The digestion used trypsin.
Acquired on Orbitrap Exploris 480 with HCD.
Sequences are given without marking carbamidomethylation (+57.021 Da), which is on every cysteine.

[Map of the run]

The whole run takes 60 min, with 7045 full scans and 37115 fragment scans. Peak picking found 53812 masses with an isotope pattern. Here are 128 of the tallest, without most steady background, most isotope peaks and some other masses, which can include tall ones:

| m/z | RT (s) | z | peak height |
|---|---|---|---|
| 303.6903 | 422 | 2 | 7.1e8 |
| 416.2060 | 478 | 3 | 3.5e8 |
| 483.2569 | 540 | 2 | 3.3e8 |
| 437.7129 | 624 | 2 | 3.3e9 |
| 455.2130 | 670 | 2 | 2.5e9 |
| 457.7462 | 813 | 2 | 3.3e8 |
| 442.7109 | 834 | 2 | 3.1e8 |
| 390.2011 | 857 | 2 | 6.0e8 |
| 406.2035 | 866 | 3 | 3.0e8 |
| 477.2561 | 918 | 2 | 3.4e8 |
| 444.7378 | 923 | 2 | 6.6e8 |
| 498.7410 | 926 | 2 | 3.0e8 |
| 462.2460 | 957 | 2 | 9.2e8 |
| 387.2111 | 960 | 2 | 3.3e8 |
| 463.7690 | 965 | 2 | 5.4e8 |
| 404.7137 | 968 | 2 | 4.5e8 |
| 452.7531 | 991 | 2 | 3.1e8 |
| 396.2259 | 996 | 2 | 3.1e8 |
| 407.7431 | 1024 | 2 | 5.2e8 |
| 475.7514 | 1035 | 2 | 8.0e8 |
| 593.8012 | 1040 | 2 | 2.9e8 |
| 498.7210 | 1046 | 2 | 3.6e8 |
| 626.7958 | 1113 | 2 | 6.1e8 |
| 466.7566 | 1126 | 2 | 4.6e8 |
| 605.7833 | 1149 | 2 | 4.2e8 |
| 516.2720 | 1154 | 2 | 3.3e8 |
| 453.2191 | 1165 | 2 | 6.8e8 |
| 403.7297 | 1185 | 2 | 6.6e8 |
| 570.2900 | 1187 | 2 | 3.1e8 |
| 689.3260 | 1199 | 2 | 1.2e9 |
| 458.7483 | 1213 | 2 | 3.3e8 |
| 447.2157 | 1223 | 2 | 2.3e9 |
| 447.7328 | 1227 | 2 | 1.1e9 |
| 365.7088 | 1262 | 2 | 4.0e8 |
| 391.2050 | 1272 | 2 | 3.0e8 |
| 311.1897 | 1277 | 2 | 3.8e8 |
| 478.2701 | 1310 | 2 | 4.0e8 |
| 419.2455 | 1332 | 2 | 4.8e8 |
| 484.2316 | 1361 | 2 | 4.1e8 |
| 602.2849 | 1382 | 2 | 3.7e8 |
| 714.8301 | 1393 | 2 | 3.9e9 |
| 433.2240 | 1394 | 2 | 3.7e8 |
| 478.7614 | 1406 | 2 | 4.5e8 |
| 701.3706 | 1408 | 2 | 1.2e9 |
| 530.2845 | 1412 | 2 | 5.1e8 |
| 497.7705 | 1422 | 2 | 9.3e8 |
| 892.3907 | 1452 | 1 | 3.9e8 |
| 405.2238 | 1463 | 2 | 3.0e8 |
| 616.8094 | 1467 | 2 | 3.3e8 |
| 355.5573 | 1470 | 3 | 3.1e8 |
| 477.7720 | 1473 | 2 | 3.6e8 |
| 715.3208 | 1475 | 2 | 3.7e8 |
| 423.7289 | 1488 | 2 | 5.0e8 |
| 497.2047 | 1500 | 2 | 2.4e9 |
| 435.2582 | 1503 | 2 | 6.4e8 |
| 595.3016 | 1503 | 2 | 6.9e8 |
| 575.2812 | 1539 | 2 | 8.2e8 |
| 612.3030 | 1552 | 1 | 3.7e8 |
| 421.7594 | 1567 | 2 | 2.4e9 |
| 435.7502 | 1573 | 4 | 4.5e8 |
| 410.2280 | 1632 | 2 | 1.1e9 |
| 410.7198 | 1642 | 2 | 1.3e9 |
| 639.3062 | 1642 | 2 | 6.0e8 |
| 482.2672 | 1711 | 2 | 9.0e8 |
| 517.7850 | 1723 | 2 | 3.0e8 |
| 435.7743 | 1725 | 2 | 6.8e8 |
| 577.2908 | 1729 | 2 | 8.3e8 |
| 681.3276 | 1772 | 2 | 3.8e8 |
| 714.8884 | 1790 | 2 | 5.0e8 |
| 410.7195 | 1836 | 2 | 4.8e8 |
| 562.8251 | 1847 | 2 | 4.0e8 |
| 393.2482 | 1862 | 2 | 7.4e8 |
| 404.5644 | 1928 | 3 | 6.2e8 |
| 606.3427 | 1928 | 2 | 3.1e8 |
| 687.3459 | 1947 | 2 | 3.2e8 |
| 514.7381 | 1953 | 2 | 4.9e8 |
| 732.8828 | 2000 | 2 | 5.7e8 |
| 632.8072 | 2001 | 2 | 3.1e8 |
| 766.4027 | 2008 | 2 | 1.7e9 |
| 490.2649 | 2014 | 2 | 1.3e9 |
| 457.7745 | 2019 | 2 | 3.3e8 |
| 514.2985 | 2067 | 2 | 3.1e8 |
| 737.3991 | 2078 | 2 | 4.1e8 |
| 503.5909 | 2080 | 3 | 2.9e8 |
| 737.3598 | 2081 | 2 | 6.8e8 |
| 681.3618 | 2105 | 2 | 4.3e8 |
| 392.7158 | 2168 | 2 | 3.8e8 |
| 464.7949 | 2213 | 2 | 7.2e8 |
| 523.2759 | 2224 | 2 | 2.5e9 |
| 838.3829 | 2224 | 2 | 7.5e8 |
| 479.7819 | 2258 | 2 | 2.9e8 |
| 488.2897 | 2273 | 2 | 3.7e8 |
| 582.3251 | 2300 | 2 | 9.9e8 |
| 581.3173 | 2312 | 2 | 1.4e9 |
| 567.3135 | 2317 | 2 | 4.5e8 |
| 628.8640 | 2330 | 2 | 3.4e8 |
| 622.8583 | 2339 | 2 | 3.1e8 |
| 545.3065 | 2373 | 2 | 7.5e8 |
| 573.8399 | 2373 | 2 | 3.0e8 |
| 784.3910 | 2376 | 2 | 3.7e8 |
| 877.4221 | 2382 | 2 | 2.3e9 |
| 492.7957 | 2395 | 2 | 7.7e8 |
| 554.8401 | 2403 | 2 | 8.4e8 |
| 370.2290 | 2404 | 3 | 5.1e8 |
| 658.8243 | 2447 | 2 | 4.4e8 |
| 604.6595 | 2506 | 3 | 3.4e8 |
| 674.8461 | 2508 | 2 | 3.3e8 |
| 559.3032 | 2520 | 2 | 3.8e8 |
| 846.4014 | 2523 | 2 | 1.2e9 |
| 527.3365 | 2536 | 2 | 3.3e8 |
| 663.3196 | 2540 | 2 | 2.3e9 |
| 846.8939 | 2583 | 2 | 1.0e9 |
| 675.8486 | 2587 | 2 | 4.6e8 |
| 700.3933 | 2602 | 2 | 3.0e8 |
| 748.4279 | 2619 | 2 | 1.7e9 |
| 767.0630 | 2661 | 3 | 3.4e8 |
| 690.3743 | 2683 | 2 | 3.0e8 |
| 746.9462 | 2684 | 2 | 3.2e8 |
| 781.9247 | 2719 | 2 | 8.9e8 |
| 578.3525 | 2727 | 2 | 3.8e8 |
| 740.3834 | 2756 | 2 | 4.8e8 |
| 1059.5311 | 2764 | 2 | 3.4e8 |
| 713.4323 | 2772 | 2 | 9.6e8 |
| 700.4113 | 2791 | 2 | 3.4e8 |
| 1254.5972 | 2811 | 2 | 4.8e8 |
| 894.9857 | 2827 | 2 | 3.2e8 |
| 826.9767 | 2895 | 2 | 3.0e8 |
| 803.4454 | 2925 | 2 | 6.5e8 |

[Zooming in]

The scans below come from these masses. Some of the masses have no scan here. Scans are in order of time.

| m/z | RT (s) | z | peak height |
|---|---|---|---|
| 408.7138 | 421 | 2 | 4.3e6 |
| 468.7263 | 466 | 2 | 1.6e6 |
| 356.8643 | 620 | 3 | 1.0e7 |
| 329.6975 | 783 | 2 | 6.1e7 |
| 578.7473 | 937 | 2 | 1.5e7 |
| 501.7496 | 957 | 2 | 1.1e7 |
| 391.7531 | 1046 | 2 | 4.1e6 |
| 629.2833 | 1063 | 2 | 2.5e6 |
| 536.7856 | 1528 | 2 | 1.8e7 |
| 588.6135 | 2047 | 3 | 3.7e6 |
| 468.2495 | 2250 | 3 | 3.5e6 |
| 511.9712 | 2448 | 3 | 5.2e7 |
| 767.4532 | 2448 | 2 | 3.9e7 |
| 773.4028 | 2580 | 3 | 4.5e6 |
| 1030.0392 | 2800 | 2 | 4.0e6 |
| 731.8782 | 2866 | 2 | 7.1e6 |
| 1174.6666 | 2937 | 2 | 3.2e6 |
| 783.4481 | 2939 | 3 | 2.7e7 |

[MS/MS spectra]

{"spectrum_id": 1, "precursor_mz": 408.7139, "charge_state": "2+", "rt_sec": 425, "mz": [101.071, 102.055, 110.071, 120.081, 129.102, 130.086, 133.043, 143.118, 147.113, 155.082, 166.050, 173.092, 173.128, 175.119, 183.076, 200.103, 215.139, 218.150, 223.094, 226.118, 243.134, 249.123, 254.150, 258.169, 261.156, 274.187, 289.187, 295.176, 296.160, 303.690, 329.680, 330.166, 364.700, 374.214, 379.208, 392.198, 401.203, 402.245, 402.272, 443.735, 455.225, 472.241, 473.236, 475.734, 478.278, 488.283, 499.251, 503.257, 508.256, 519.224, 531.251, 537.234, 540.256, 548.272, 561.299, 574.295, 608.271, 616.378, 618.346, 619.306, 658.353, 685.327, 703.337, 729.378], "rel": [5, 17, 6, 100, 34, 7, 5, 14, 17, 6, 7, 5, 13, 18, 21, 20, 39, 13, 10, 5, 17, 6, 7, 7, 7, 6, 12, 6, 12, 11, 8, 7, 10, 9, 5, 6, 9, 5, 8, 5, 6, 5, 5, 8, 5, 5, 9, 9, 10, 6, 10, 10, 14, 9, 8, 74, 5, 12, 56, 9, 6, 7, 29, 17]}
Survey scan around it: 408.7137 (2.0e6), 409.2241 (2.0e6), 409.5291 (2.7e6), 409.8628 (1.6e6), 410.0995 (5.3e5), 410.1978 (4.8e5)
Peak identities:
175.119 → y1
374.214 → y3
503.257 → y4
574.295 → y5
703.337 → y6
243.134 → b2
685.327 → y6-H2O
296.160 → b3-H2O
215.139 → a2
101.071 → imm(Q)
102.055 → imm(E)
ID: LEAEQAR, 98%

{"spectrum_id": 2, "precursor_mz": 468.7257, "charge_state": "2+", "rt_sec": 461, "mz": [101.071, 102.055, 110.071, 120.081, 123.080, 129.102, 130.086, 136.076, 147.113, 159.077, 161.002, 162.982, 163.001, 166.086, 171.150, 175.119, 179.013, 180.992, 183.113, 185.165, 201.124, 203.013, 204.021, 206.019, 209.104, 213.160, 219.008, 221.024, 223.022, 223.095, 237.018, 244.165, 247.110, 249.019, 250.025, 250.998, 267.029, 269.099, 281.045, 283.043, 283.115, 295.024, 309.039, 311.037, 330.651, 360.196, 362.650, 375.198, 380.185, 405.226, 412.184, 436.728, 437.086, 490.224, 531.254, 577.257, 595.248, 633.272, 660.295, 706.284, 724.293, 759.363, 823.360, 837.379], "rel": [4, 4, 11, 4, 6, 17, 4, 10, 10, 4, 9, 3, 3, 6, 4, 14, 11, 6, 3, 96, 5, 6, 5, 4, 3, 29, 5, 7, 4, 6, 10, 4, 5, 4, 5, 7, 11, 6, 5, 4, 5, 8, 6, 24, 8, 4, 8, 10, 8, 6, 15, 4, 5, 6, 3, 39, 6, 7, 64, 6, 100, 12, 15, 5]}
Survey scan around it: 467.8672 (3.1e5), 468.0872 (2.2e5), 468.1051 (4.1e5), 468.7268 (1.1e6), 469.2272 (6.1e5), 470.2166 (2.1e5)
Peak identities:
175.119 → y1
375.198 → y3
490.224 → y4
577.257 → y5
724.293 → y6
362.650 → y6^2+
823.360 → y7
412.184 → y7^2+
213.160 → b2
360.196 → b3
660.295 → y6-CH4SO
706.284 → y6-H2O
330.651 → y6-CH4SO^2+
759.363 → y7-CH4SO
380.185 → y7-CH4SO^2+
185.165 → a2
436.728 → p-CH4SO^2+
247.110 → int VM(ox)
102.055 → imm(E)
ID: IVM(ox)SDAER, 99%

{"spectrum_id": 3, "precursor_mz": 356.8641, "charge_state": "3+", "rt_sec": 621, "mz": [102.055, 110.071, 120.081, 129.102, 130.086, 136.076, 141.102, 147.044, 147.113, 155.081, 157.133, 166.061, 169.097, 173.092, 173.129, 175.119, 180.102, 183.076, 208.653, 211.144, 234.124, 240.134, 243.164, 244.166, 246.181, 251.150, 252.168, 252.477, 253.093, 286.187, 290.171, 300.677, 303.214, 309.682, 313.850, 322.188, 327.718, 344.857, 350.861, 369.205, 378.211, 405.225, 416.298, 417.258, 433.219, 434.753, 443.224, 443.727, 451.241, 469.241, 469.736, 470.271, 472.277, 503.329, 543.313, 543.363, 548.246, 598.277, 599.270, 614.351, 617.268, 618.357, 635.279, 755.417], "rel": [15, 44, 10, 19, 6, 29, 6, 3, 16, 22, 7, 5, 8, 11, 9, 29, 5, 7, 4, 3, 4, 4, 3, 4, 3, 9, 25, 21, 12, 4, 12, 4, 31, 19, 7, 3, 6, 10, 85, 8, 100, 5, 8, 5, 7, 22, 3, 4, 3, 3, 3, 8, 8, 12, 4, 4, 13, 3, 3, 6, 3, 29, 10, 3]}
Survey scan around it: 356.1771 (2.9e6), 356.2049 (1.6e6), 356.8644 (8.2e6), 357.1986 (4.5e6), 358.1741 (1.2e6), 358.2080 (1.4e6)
Peak identities:
175.119 → y1
303.214 → y2
416.298 → y3
208.653 → y3^2+
503.329 → y4
252.168 → y4^2+
618.357 → y5
309.682 → y5^2+
755.417 → y6
378.211 → y6^2+
252.477 → y6^3+
434.753 → y7^2+
290.171 → y7^3+
470.271 → y8^2+
313.850 → y8^3+
286.187 → y2-NH3
243.164 → y4-H2O^2+
300.677 → y5-H2O^2+
369.205 → y6-H2O^2+
183.076 → b2-H2O
433.219 → b4-H2O
548.246 → b5-H2O
635.279 → b6-H2O
102.055 → a1
173.092 → a2
350.861 → p-H2O^3+
251.150 → int LH
253.093 → int HD
322.188 → int ALH
110.071 → imm(H)
ID: EALHDSLKR, 99%

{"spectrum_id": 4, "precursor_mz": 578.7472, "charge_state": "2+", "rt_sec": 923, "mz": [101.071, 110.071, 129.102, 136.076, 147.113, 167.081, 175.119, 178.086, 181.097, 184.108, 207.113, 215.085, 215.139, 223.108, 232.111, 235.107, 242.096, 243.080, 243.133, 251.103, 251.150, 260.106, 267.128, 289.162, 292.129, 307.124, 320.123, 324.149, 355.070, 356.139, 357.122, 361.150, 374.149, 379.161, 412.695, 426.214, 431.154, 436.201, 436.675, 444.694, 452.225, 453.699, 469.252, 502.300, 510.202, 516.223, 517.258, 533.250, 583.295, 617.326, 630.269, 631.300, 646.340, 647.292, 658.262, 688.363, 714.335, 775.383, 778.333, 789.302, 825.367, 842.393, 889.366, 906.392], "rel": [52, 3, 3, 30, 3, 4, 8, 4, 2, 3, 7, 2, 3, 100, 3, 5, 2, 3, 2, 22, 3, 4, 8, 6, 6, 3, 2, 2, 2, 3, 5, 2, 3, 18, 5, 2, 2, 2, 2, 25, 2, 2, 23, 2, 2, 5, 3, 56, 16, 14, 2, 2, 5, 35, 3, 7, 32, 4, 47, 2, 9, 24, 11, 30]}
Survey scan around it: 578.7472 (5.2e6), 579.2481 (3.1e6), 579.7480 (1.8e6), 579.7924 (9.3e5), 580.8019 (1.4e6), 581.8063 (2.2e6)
Peak identities:
175.119 → y1
289.162 → y2
436.201 → y3
533.250 → y4
267.128 → y4^2+
647.292 → y5
324.149 → y5^2+
778.333 → y6
906.392 → y7
453.699 → y7^2+
251.103 → b2
379.161 → b3
510.202 → b4
469.252 → y4-CH4SO
516.223 → y4-NH3
583.295 → y5-CH4SO
630.269 → y5-NH3
714.335 → y6-CH4SO
842.393 → y7-CH4SO
889.366 → y7-NH3
361.150 → b3-H2O
223.108 → a2
232.111 → int QM-CO
260.106 → int QM
292.129 → int YQ
374.149 → int QMN
101.071 → imm(Q)
136.076 → imm(Y)
ID: SYQMNPM(ox)NR, 99%

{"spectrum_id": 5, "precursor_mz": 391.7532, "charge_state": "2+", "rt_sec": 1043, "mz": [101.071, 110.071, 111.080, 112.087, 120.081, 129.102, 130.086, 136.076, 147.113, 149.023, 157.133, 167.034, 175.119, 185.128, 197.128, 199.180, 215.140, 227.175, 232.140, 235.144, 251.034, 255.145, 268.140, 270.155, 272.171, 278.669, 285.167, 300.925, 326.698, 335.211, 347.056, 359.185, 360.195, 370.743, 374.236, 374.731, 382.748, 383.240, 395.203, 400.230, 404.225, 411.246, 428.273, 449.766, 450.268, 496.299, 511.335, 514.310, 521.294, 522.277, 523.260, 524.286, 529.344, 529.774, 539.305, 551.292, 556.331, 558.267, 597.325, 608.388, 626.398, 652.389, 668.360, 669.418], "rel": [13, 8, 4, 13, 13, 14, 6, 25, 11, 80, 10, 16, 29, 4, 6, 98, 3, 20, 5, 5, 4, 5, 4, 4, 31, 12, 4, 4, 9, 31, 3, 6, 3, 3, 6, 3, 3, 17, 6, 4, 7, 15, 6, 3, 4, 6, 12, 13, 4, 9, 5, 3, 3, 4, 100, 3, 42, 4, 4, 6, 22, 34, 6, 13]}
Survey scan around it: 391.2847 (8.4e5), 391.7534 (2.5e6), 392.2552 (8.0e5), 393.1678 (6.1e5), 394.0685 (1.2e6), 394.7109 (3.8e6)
Peak identities:
175.119 → y1
272.171 → y2
428.273 → y3
556.331 → y5
278.669 → y5^2+
669.418 → y6
335.211 → y6^2+
227.175 → b2
511.335 → b5
608.388 → b6
255.145 → y2-NH3
411.246 → y3-NH3
539.305 → y5-NH3
270.155 → y5-NH3^2+
652.389 → y6-NH3
326.698 → y6-NH3^2+
199.180 → a2
382.748 → p-H2O^2+
383.240 → p-NH3^2+
157.133 → int LA-CO
185.128 → int LA
285.167 → int AGR
112.087 → imm(R-NH3)
ID: LLAGRPR, 55%

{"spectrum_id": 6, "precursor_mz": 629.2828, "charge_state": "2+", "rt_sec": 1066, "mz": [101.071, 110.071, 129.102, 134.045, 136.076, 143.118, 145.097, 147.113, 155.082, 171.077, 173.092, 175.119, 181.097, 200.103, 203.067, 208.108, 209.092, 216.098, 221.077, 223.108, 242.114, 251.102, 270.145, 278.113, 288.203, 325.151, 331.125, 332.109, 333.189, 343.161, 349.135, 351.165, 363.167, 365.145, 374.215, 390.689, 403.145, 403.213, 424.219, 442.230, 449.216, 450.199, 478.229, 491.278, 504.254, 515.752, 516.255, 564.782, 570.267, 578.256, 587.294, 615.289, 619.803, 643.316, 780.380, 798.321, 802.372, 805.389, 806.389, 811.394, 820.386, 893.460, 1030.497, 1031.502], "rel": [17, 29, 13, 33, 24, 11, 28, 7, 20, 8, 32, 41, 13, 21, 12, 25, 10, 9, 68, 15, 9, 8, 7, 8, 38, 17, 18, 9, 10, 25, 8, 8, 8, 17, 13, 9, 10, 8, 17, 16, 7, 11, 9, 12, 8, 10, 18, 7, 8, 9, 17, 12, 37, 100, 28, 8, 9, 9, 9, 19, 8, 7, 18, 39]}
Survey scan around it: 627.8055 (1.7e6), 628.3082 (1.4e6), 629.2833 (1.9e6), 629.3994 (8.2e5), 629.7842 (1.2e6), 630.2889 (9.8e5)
Peak identities: no ion series assigned
ID: no confident match

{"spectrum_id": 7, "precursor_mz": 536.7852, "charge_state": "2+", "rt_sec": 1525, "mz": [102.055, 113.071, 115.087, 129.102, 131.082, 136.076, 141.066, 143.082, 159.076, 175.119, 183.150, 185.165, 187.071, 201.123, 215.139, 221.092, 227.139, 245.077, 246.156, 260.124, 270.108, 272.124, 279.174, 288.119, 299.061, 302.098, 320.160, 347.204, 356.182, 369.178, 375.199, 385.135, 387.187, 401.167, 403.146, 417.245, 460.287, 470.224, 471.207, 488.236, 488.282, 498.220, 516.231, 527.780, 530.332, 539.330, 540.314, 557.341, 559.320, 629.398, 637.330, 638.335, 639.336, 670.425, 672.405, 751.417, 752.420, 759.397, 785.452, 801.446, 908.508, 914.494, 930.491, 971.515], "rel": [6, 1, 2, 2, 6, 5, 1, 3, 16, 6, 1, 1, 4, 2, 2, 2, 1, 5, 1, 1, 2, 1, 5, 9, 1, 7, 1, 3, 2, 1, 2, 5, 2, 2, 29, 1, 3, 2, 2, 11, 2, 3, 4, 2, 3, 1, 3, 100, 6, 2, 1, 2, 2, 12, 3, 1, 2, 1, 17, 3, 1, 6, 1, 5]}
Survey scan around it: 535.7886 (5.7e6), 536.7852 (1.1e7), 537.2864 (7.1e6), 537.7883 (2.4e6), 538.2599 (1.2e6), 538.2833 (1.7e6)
Peak identities:
175.119 → y1
246.156 → y2
347.204 → y3
460.287 → y4
557.341 → y5
279.174 → y5^2+
670.425 → y6
785.452 → y7
914.494 → y8
971.515 → y9
159.076 → b2
288.119 → b3
403.146 → b4
516.231 → b5
539.330 → y5-H2O
540.314 → y5-NH3
141.066 → b2-H2O
270.108 → b3-H2O
385.135 → b4-H2O
498.220 → b5-H2O
131.082 → a2
260.124 → a3
488.236 → a5
527.780 → p-H2O^2+
187.071 → int GE
215.139 → int IT
245.077 → int ED
302.098 → int GED
102.055 → imm(E)
ID: TGEDIPITAR, 99%

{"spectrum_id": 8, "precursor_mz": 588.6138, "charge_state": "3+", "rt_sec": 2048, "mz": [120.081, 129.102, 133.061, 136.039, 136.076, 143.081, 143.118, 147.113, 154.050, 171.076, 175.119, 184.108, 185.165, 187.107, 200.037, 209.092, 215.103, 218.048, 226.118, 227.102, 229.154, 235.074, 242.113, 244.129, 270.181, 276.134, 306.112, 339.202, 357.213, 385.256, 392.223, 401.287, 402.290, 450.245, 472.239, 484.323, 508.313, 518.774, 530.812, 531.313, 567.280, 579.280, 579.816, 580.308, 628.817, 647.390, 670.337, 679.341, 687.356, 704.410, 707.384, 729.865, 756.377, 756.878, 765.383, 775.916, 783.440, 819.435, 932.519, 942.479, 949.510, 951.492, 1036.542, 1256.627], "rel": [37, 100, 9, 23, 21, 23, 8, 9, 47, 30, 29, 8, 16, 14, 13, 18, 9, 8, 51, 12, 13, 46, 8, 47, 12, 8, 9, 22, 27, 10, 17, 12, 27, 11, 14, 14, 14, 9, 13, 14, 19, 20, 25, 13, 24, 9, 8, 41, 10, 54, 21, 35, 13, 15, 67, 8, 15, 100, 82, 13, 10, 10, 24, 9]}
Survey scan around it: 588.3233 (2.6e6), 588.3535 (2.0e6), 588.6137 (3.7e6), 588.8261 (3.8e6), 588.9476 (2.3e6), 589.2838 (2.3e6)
Peak identities:
175.119 → y1
450.245 → y3
707.384 → y5
949.510 → y7
1036.542 → y8
518.774 → y8^2+
1256.627 → y10
628.817 → y10^2+
679.341 → y11^2+
729.865 → y12^2+
765.383 → y13^2+
235.074 → b2
306.112 → b3
670.337 → y11-H2O^2+
756.377 → y13-H2O^2+
171.076 → b2-CH4SO
242.113 → b3-CH4SO
567.280 → p-CH4SO^3+
120.081 → imm(F)
136.076 → imm(Y)
756.878 → y13-H2O^2+ isotope
ID: SM(ox)ATTGYSELKEFQR, 99%

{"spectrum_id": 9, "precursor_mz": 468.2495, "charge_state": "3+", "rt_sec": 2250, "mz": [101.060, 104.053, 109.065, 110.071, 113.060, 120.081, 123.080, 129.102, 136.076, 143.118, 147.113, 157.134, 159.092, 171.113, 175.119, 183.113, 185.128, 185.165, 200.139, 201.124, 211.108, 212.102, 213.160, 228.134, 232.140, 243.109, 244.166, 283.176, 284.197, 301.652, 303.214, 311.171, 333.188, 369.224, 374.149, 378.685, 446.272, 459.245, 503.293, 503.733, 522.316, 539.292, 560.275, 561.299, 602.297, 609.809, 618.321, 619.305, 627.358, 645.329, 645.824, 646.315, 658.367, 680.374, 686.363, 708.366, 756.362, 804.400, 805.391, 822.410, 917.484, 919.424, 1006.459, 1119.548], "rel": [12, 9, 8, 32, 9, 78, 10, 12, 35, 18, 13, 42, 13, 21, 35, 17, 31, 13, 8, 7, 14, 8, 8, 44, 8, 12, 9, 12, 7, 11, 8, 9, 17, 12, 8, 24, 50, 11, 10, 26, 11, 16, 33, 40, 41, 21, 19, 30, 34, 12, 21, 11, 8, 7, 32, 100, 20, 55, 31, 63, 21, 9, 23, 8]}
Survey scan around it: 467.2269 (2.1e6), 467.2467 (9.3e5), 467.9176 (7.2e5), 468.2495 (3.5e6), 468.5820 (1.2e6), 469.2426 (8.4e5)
Peak identities:
175.119 → y1
619.305 → y5
756.362 → y6
378.685 → y6^2+
919.424 → y7
1006.459 → y8
503.733 → y8^2+
1119.548 → y9
560.275 → y9^2+
609.809 → y10^2+
645.329 → y11^2+
185.128 → b2
284.197 → b3
157.134 → a2
110.071 → imm(H)
136.076 → imm(Y)
ID: LAVLSYHSLEDR, 99%

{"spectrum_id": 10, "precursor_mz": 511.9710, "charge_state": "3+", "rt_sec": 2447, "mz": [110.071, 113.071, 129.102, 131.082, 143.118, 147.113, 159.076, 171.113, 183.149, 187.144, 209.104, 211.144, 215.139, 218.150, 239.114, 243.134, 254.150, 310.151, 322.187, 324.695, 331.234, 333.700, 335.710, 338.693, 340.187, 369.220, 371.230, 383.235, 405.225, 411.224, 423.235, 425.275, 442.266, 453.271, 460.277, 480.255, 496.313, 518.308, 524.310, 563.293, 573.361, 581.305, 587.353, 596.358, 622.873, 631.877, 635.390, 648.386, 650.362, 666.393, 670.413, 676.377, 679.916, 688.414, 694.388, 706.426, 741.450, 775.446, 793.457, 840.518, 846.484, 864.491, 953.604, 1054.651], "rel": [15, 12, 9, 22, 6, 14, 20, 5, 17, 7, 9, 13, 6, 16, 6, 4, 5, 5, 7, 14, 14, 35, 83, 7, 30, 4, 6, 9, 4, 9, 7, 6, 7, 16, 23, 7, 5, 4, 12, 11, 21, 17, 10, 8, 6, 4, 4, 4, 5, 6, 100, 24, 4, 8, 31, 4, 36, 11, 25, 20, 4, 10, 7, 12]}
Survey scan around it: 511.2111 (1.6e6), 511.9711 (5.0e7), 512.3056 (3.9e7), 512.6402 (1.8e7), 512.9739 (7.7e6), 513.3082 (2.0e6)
Peak identities:
147.113 → y1
218.150 → y2
331.234 → y3
460.277 → y4
573.361 → y5
670.413 → y6
335.710 → y6^2+
741.450 → y7
371.230 → y7^2+
840.518 → y8
953.604 → y9
1054.651 → y10
596.358 → y11^2+
631.877 → y12^2+
688.414 → y13^2+
159.076 → b2
480.255 → b5
581.305 → b6
694.388 → b7
793.457 → b8
864.491 → b9
129.102 → y1-H2O
442.266 → y4-H2O
587.353 → y11-H2O^2+
622.873 → y12-H2O^2+
254.150 → b3-H2O
563.293 → b6-H2O
676.377 → b7-H2O
338.693 → b7-H2O^2+
775.446 → b8-H2O
846.484 → b9-H2O
131.082 → a2
666.393 → a7
143.118 → int VA-CO
171.113 → int VA
183.149 → int PI-CO
187.144 → int TL-CO
209.104 → int AH
211.144 → int PI
215.139 → int TL
239.114 → int HT
243.134 → int IE
310.151 → int AHT
322.187 → int LAH
340.187 → int PIE
411.224 → int APIE
423.235 → int TLAH
453.271 → int PIEI
524.310 → int PIEIA
110.071 → imm(H)
ID: GTLAHTIVAPIEIAK, 99%

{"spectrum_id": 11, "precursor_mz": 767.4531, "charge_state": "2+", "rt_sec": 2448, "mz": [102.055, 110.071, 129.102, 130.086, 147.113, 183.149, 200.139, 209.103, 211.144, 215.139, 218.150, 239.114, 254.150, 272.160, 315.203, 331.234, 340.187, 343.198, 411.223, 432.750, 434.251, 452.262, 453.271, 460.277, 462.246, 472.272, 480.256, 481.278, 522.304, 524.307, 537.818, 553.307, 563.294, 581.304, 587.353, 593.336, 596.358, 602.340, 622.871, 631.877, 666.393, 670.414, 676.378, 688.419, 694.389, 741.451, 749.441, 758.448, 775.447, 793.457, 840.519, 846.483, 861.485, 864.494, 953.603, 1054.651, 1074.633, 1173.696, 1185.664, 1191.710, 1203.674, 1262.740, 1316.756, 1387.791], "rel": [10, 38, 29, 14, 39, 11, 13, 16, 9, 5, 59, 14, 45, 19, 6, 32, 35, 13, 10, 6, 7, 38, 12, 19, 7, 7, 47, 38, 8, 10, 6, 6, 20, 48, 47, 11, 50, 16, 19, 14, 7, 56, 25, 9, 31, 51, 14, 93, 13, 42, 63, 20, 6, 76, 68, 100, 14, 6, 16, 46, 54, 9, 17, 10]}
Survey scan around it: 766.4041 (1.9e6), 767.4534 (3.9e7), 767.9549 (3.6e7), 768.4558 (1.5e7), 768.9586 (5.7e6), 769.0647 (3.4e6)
The same neutral mass as scan 10, in a different charge state and at about the same time. Recurring here: scan 10's y6, y7, y8, y9, y10, y11^2+, y12^2+ and y13^2+.
Peak identities:
147.113 → y1
218.150 → y2
331.234 → y3
460.277 → y4
670.414 → y6
741.451 → y7
840.519 → y8
953.603 → y9
1054.651 → y10
1191.710 → y11
596.358 → y11^2+
1262.740 → y12
631.877 → y12^2+
688.419 → y13^2+
272.160 → b3
343.198 → b4
480.256 → b5
581.304 → b6
694.389 → b7
793.457 → b8
864.494 → b9
432.750 → b9^2+
481.278 → b10^2+
1074.633 → b11
537.818 → b11^2+
1203.674 → b12
602.340 → b12^2+
1316.756 → b13
1387.791 → b14
129.102 → y1-H2O
130.086 → y1-NH3
200.139 → y2-H2O
1173.696 → y11-H2O
587.353 → y11-H2O^2+
622.871 → y12-H2O^2+
254.150 → b3-H2O
462.246 → b5-H2O
563.294 → b6-H2O
676.378 → b7-H2O
775.447 → b8-H2O
846.483 → b9-H2O
472.272 → b10-H2O^2+
1185.664 → b12-H2O
593.336 → b12-H2O^2+
315.203 → a4
452.262 → a5
553.307 → a6
666.393 → a7
758.448 → p-H2O^2+
183.149 → int PI-CO
209.103 → int AH
211.144 → int PI
215.139 → int TL
239.114 → int HT
340.187 → int PIE
411.223 → int APIE
453.271 → int PIEI
524.307 → int PIEIA
102.055 → imm(E)
110.071 → imm(H)
ID: GTLAHTIVAPIEIAK, 99%

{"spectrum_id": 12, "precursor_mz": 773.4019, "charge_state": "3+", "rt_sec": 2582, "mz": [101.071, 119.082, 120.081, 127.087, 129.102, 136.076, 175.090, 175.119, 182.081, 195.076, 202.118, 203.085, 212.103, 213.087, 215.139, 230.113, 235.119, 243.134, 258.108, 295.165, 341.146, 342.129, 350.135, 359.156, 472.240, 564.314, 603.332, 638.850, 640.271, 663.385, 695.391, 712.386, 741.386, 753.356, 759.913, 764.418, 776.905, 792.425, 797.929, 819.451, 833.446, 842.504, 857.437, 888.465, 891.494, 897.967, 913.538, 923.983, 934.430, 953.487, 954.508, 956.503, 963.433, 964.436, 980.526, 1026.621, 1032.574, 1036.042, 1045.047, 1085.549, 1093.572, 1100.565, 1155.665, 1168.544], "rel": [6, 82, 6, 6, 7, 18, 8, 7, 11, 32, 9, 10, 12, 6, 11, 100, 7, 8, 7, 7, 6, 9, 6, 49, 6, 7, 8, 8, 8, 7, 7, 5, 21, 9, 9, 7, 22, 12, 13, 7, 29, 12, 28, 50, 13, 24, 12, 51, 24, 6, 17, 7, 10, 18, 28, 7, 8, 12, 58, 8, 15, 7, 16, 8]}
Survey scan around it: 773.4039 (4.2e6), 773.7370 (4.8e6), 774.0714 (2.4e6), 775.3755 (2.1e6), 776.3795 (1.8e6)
Peak identities:
182.081 → y1
295.165 → y2
934.430 → y7
1168.544 → y9
888.465 → y14^2+
923.983 → y15^2+
980.526 → y16^2+
1045.047 → y17^2+
230.113 → b2
359.156 → b3
472.240 → b4
1036.042 → y17-H2O^2+
1100.565 → y18-NH3^2+
212.103 → b2-H2O
213.087 → b2-NH3
341.146 → b3-H2O
342.129 → b3-NH3
202.118 → a2
215.139 → int EI-CO
235.119 → int PH
243.134 → int EI
258.108 → int QE
640.271 → int PHEFE
753.356 → int PHEFEL
101.071 → imm(Q)
120.081 → imm(F)
136.076 → imm(Y)
ID: TQEIAPIQLRPHPHEFELY, 90%

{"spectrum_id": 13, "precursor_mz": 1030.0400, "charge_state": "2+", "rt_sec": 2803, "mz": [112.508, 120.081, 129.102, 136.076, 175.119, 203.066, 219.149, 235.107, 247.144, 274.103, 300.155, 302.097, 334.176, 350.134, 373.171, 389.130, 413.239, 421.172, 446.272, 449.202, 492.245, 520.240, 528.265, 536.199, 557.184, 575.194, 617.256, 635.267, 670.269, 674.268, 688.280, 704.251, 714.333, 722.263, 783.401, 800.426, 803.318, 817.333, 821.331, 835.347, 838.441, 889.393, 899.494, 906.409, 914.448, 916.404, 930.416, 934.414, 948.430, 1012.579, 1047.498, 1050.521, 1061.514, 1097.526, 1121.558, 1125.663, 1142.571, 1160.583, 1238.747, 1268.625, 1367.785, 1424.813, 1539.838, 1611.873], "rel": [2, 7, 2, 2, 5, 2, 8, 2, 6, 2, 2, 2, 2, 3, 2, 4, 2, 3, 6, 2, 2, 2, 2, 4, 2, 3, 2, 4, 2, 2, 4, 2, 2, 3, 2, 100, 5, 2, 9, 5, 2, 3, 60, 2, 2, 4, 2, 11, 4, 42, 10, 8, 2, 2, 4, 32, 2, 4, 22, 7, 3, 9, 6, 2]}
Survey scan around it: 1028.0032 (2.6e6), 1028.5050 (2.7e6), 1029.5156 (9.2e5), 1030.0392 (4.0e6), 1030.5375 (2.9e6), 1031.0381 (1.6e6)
Peak identities:
175.119 → y1
446.272 → y4
800.426 → y7
899.494 → y8
1012.579 → y9
1125.663 → y10
1238.747 → y11
1367.785 → y12
1424.813 → y13
1539.838 → y14
247.144 → b2
334.176 → b3
449.202 → b4
520.240 → b5
635.267 → b6
821.331 → b8
934.414 → b9
1047.498 → b10
1160.583 → b11
783.401 → y7-NH3
617.256 → b6-H2O
803.318 → b8-H2O
916.404 → b9-H2O
1142.571 → b11-H2O
219.149 → a2
492.245 → a5
203.066 → int SD
235.107 → int FS
274.103 → int SDA
300.155 → int GEL
302.097 → int DAD
350.134 → int FSD
389.130 → int SDAD
413.239 → int GELL
421.172 → int FSDA
120.081 → imm(F)
ID: VFSDADGELLIVPQEGTLR, 99%

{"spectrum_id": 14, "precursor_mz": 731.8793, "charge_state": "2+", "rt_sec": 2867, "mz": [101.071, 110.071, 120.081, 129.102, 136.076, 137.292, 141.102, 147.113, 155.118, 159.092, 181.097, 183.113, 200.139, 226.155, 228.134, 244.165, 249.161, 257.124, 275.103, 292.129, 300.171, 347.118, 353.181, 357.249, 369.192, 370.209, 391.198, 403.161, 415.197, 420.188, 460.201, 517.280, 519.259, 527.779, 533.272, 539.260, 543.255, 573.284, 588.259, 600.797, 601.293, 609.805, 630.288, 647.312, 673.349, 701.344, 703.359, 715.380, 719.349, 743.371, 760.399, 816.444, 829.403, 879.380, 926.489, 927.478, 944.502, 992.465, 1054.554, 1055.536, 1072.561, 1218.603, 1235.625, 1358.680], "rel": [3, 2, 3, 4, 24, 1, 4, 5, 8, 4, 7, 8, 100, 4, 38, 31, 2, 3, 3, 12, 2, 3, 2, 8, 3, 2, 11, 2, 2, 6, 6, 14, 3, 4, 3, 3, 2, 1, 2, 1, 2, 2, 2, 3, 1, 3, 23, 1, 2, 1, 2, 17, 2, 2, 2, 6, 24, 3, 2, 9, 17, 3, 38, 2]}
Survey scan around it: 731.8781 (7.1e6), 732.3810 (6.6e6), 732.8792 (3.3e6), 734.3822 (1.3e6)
Peak identities:
147.113 → y1
244.165 → y2
357.249 → y3
517.280 → y4
703.359 → y5
816.444 → y6
944.502 → y7
1072.561 → y8
1235.625 → y9
228.134 → b2
391.198 → b3
519.259 → b4
647.312 → b5
760.399 → b6
129.102 → y1-H2O
226.155 → y2-H2O
927.478 → y7-NH3
1055.536 → y8-NH3
1218.603 → y9-NH3
609.805 → y9-NH3^2+
630.288 → b5-NH3
743.371 → b6-NH3
200.139 → a2
257.124 → int QQ
292.129 → int YQ
300.171 → int LW
347.118 → int WC
370.209 → int QQL
420.188 → int YQQ
460.201 → int LWC
533.272 → int IYQQ
573.284 → int LWCL
588.259 → int QLWC
101.071 → imm(Q)
136.076 → imm(Y)
159.092 → imm(W)
ID: NIYQQLWCLPK, 99%

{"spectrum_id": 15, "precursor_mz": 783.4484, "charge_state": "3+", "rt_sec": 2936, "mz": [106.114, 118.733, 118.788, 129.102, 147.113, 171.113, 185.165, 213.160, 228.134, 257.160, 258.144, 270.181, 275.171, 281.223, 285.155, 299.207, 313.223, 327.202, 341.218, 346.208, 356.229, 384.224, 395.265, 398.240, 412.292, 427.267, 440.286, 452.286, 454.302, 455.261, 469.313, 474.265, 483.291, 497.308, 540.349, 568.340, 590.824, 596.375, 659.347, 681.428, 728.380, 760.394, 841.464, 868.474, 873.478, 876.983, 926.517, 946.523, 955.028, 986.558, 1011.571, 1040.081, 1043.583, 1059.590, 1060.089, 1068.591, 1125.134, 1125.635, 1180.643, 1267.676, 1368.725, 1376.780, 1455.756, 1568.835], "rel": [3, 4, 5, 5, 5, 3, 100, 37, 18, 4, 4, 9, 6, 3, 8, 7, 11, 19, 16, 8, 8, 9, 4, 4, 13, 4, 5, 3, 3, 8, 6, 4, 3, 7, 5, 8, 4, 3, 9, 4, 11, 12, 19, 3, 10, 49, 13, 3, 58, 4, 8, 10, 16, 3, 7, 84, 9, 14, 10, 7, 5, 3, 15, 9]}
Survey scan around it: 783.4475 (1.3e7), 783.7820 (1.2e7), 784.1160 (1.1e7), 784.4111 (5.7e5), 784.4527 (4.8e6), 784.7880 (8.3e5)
Peak identities:
147.113 → y1
275.171 → y2
346.208 → y3
474.265 → y4
659.347 → y6
760.394 → y7
873.478 → y8
986.558 → y9
1043.583 → y10
1180.643 → y11
590.824 → y11^2+
1267.676 → y12
1368.725 → y13
1455.756 → y14
728.380 → y14^2+
1568.835 → y15
841.464 → y16^2+
876.983 → y17^2+
926.517 → y18^2+
955.028 → y19^2+
1011.571 → y20^2+
1040.081 → y21^2+
1068.591 → y22^2+
1125.134 → y23^2+
213.160 → b2
270.181 → b3
327.202 → b4
440.286 → b5
497.308 → b6
596.375 → b7
129.102 → y1-H2O
257.160 → y2-H2O
258.144 → y2-NH3
868.474 → y17-NH3^2+
946.523 → y19-NH3^2+
1059.590 → y22-H2O^2+
185.165 → a2
299.207 → a4
412.292 → a5
469.313 → a6
171.113 → int LG
228.134 → int LGG
285.155 → int GGLG
341.218 → int LGGL
1060.089 → y22-H2O^2+ isotope
1125.635 → y23^2+ isotope
ID: VLGGLGVAIISTSHGLLTGQQAQK, 99%

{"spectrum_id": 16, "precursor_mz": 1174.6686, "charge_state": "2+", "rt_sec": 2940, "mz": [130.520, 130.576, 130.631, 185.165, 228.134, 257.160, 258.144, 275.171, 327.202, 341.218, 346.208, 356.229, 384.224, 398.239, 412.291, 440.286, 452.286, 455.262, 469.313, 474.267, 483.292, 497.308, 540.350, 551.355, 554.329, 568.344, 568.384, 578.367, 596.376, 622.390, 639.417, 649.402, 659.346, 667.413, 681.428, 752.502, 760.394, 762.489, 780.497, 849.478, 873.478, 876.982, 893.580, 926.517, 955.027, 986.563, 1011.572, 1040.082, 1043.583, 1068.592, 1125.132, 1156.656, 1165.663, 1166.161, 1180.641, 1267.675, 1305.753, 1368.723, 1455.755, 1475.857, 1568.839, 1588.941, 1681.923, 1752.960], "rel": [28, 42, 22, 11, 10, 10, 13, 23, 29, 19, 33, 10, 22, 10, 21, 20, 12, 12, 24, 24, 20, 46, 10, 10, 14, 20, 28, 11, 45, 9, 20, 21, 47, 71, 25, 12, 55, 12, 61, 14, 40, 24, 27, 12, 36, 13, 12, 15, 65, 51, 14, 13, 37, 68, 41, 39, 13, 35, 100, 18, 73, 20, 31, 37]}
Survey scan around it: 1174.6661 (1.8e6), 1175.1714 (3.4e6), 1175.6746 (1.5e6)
The same neutral mass as scan 15, in a different charge state and at about the same time. Shared peaks include that scan's y15, y17^2+, y18^2+, y19^2+, y20^2+, y21^2+, y22^2+ and y23^2+.
Peak identities:
275.171 → y2
346.208 → y3
474.267 → y4
659.346 → y6
760.394 → y7
873.478 → y8
986.563 → y9
1043.583 → y10
1180.641 → y11
1267.675 → y12
1368.723 → y13
1455.755 → y14
1568.839 → y15
1681.923 → y16
1752.960 → y17
876.982 → y17^2+
926.517 → y18^2+
955.027 → y19^2+
1011.572 → y20^2+
1040.082 → y21^2+
1068.592 → y22^2+
1125.132 → y23^2+
327.202 → b4
440.286 → b5
497.308 → b6
596.376 → b7
667.413 → b8
780.497 → b9
893.580 → b10
1305.753 → b14
1475.857 → b16
1588.941 → b17
257.160 → y2-H2O
258.144 → y2-NH3
578.367 → b7-H2O
649.402 → b8-H2O
762.489 → b9-H2O
185.165 → a2
412.291 → a5
469.313 → a6
568.384 → a7
639.417 → a8
752.502 → a9
1165.663 → p-H2O^2+
1166.161 → p-NH3^2+
228.134 → int LGG
341.218 → int LGGL
ID: VLGGLGVAIISTSHGLLTGQQAQK, 99%

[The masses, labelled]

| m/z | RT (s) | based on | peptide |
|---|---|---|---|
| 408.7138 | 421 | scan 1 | LEAEQAR |
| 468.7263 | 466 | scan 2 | IVM(ox)SDAER |
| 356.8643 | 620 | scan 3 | EALHDSLKR |
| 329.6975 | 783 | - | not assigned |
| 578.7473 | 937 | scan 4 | SYQMNPM(ox)NR |
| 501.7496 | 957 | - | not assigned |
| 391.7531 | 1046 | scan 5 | LLAGRPR (uncertain) |
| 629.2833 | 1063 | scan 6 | not assigned |
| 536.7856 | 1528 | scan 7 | TGEDIPITAR |
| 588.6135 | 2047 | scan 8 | SM(ox)ATTGYSELKEFQR |
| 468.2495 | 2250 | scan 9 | LAVLSYHSLEDR |
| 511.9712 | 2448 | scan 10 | GTLAHTIVAPIEIAK |
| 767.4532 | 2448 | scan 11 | GTLAHTIVAPIEIAK |
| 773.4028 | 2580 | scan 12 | TQEIAPIQLRPHPHEFELY |
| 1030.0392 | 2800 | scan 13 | VFSDADGELLIVPQEGTLR |
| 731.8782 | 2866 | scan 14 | NIYQQLWCLPK |
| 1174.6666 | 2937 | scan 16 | VLGGLGVAIISTSHGLLTGQQAQK |
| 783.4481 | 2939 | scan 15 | VLGGLGVAIISTSHGLLTGQQAQK |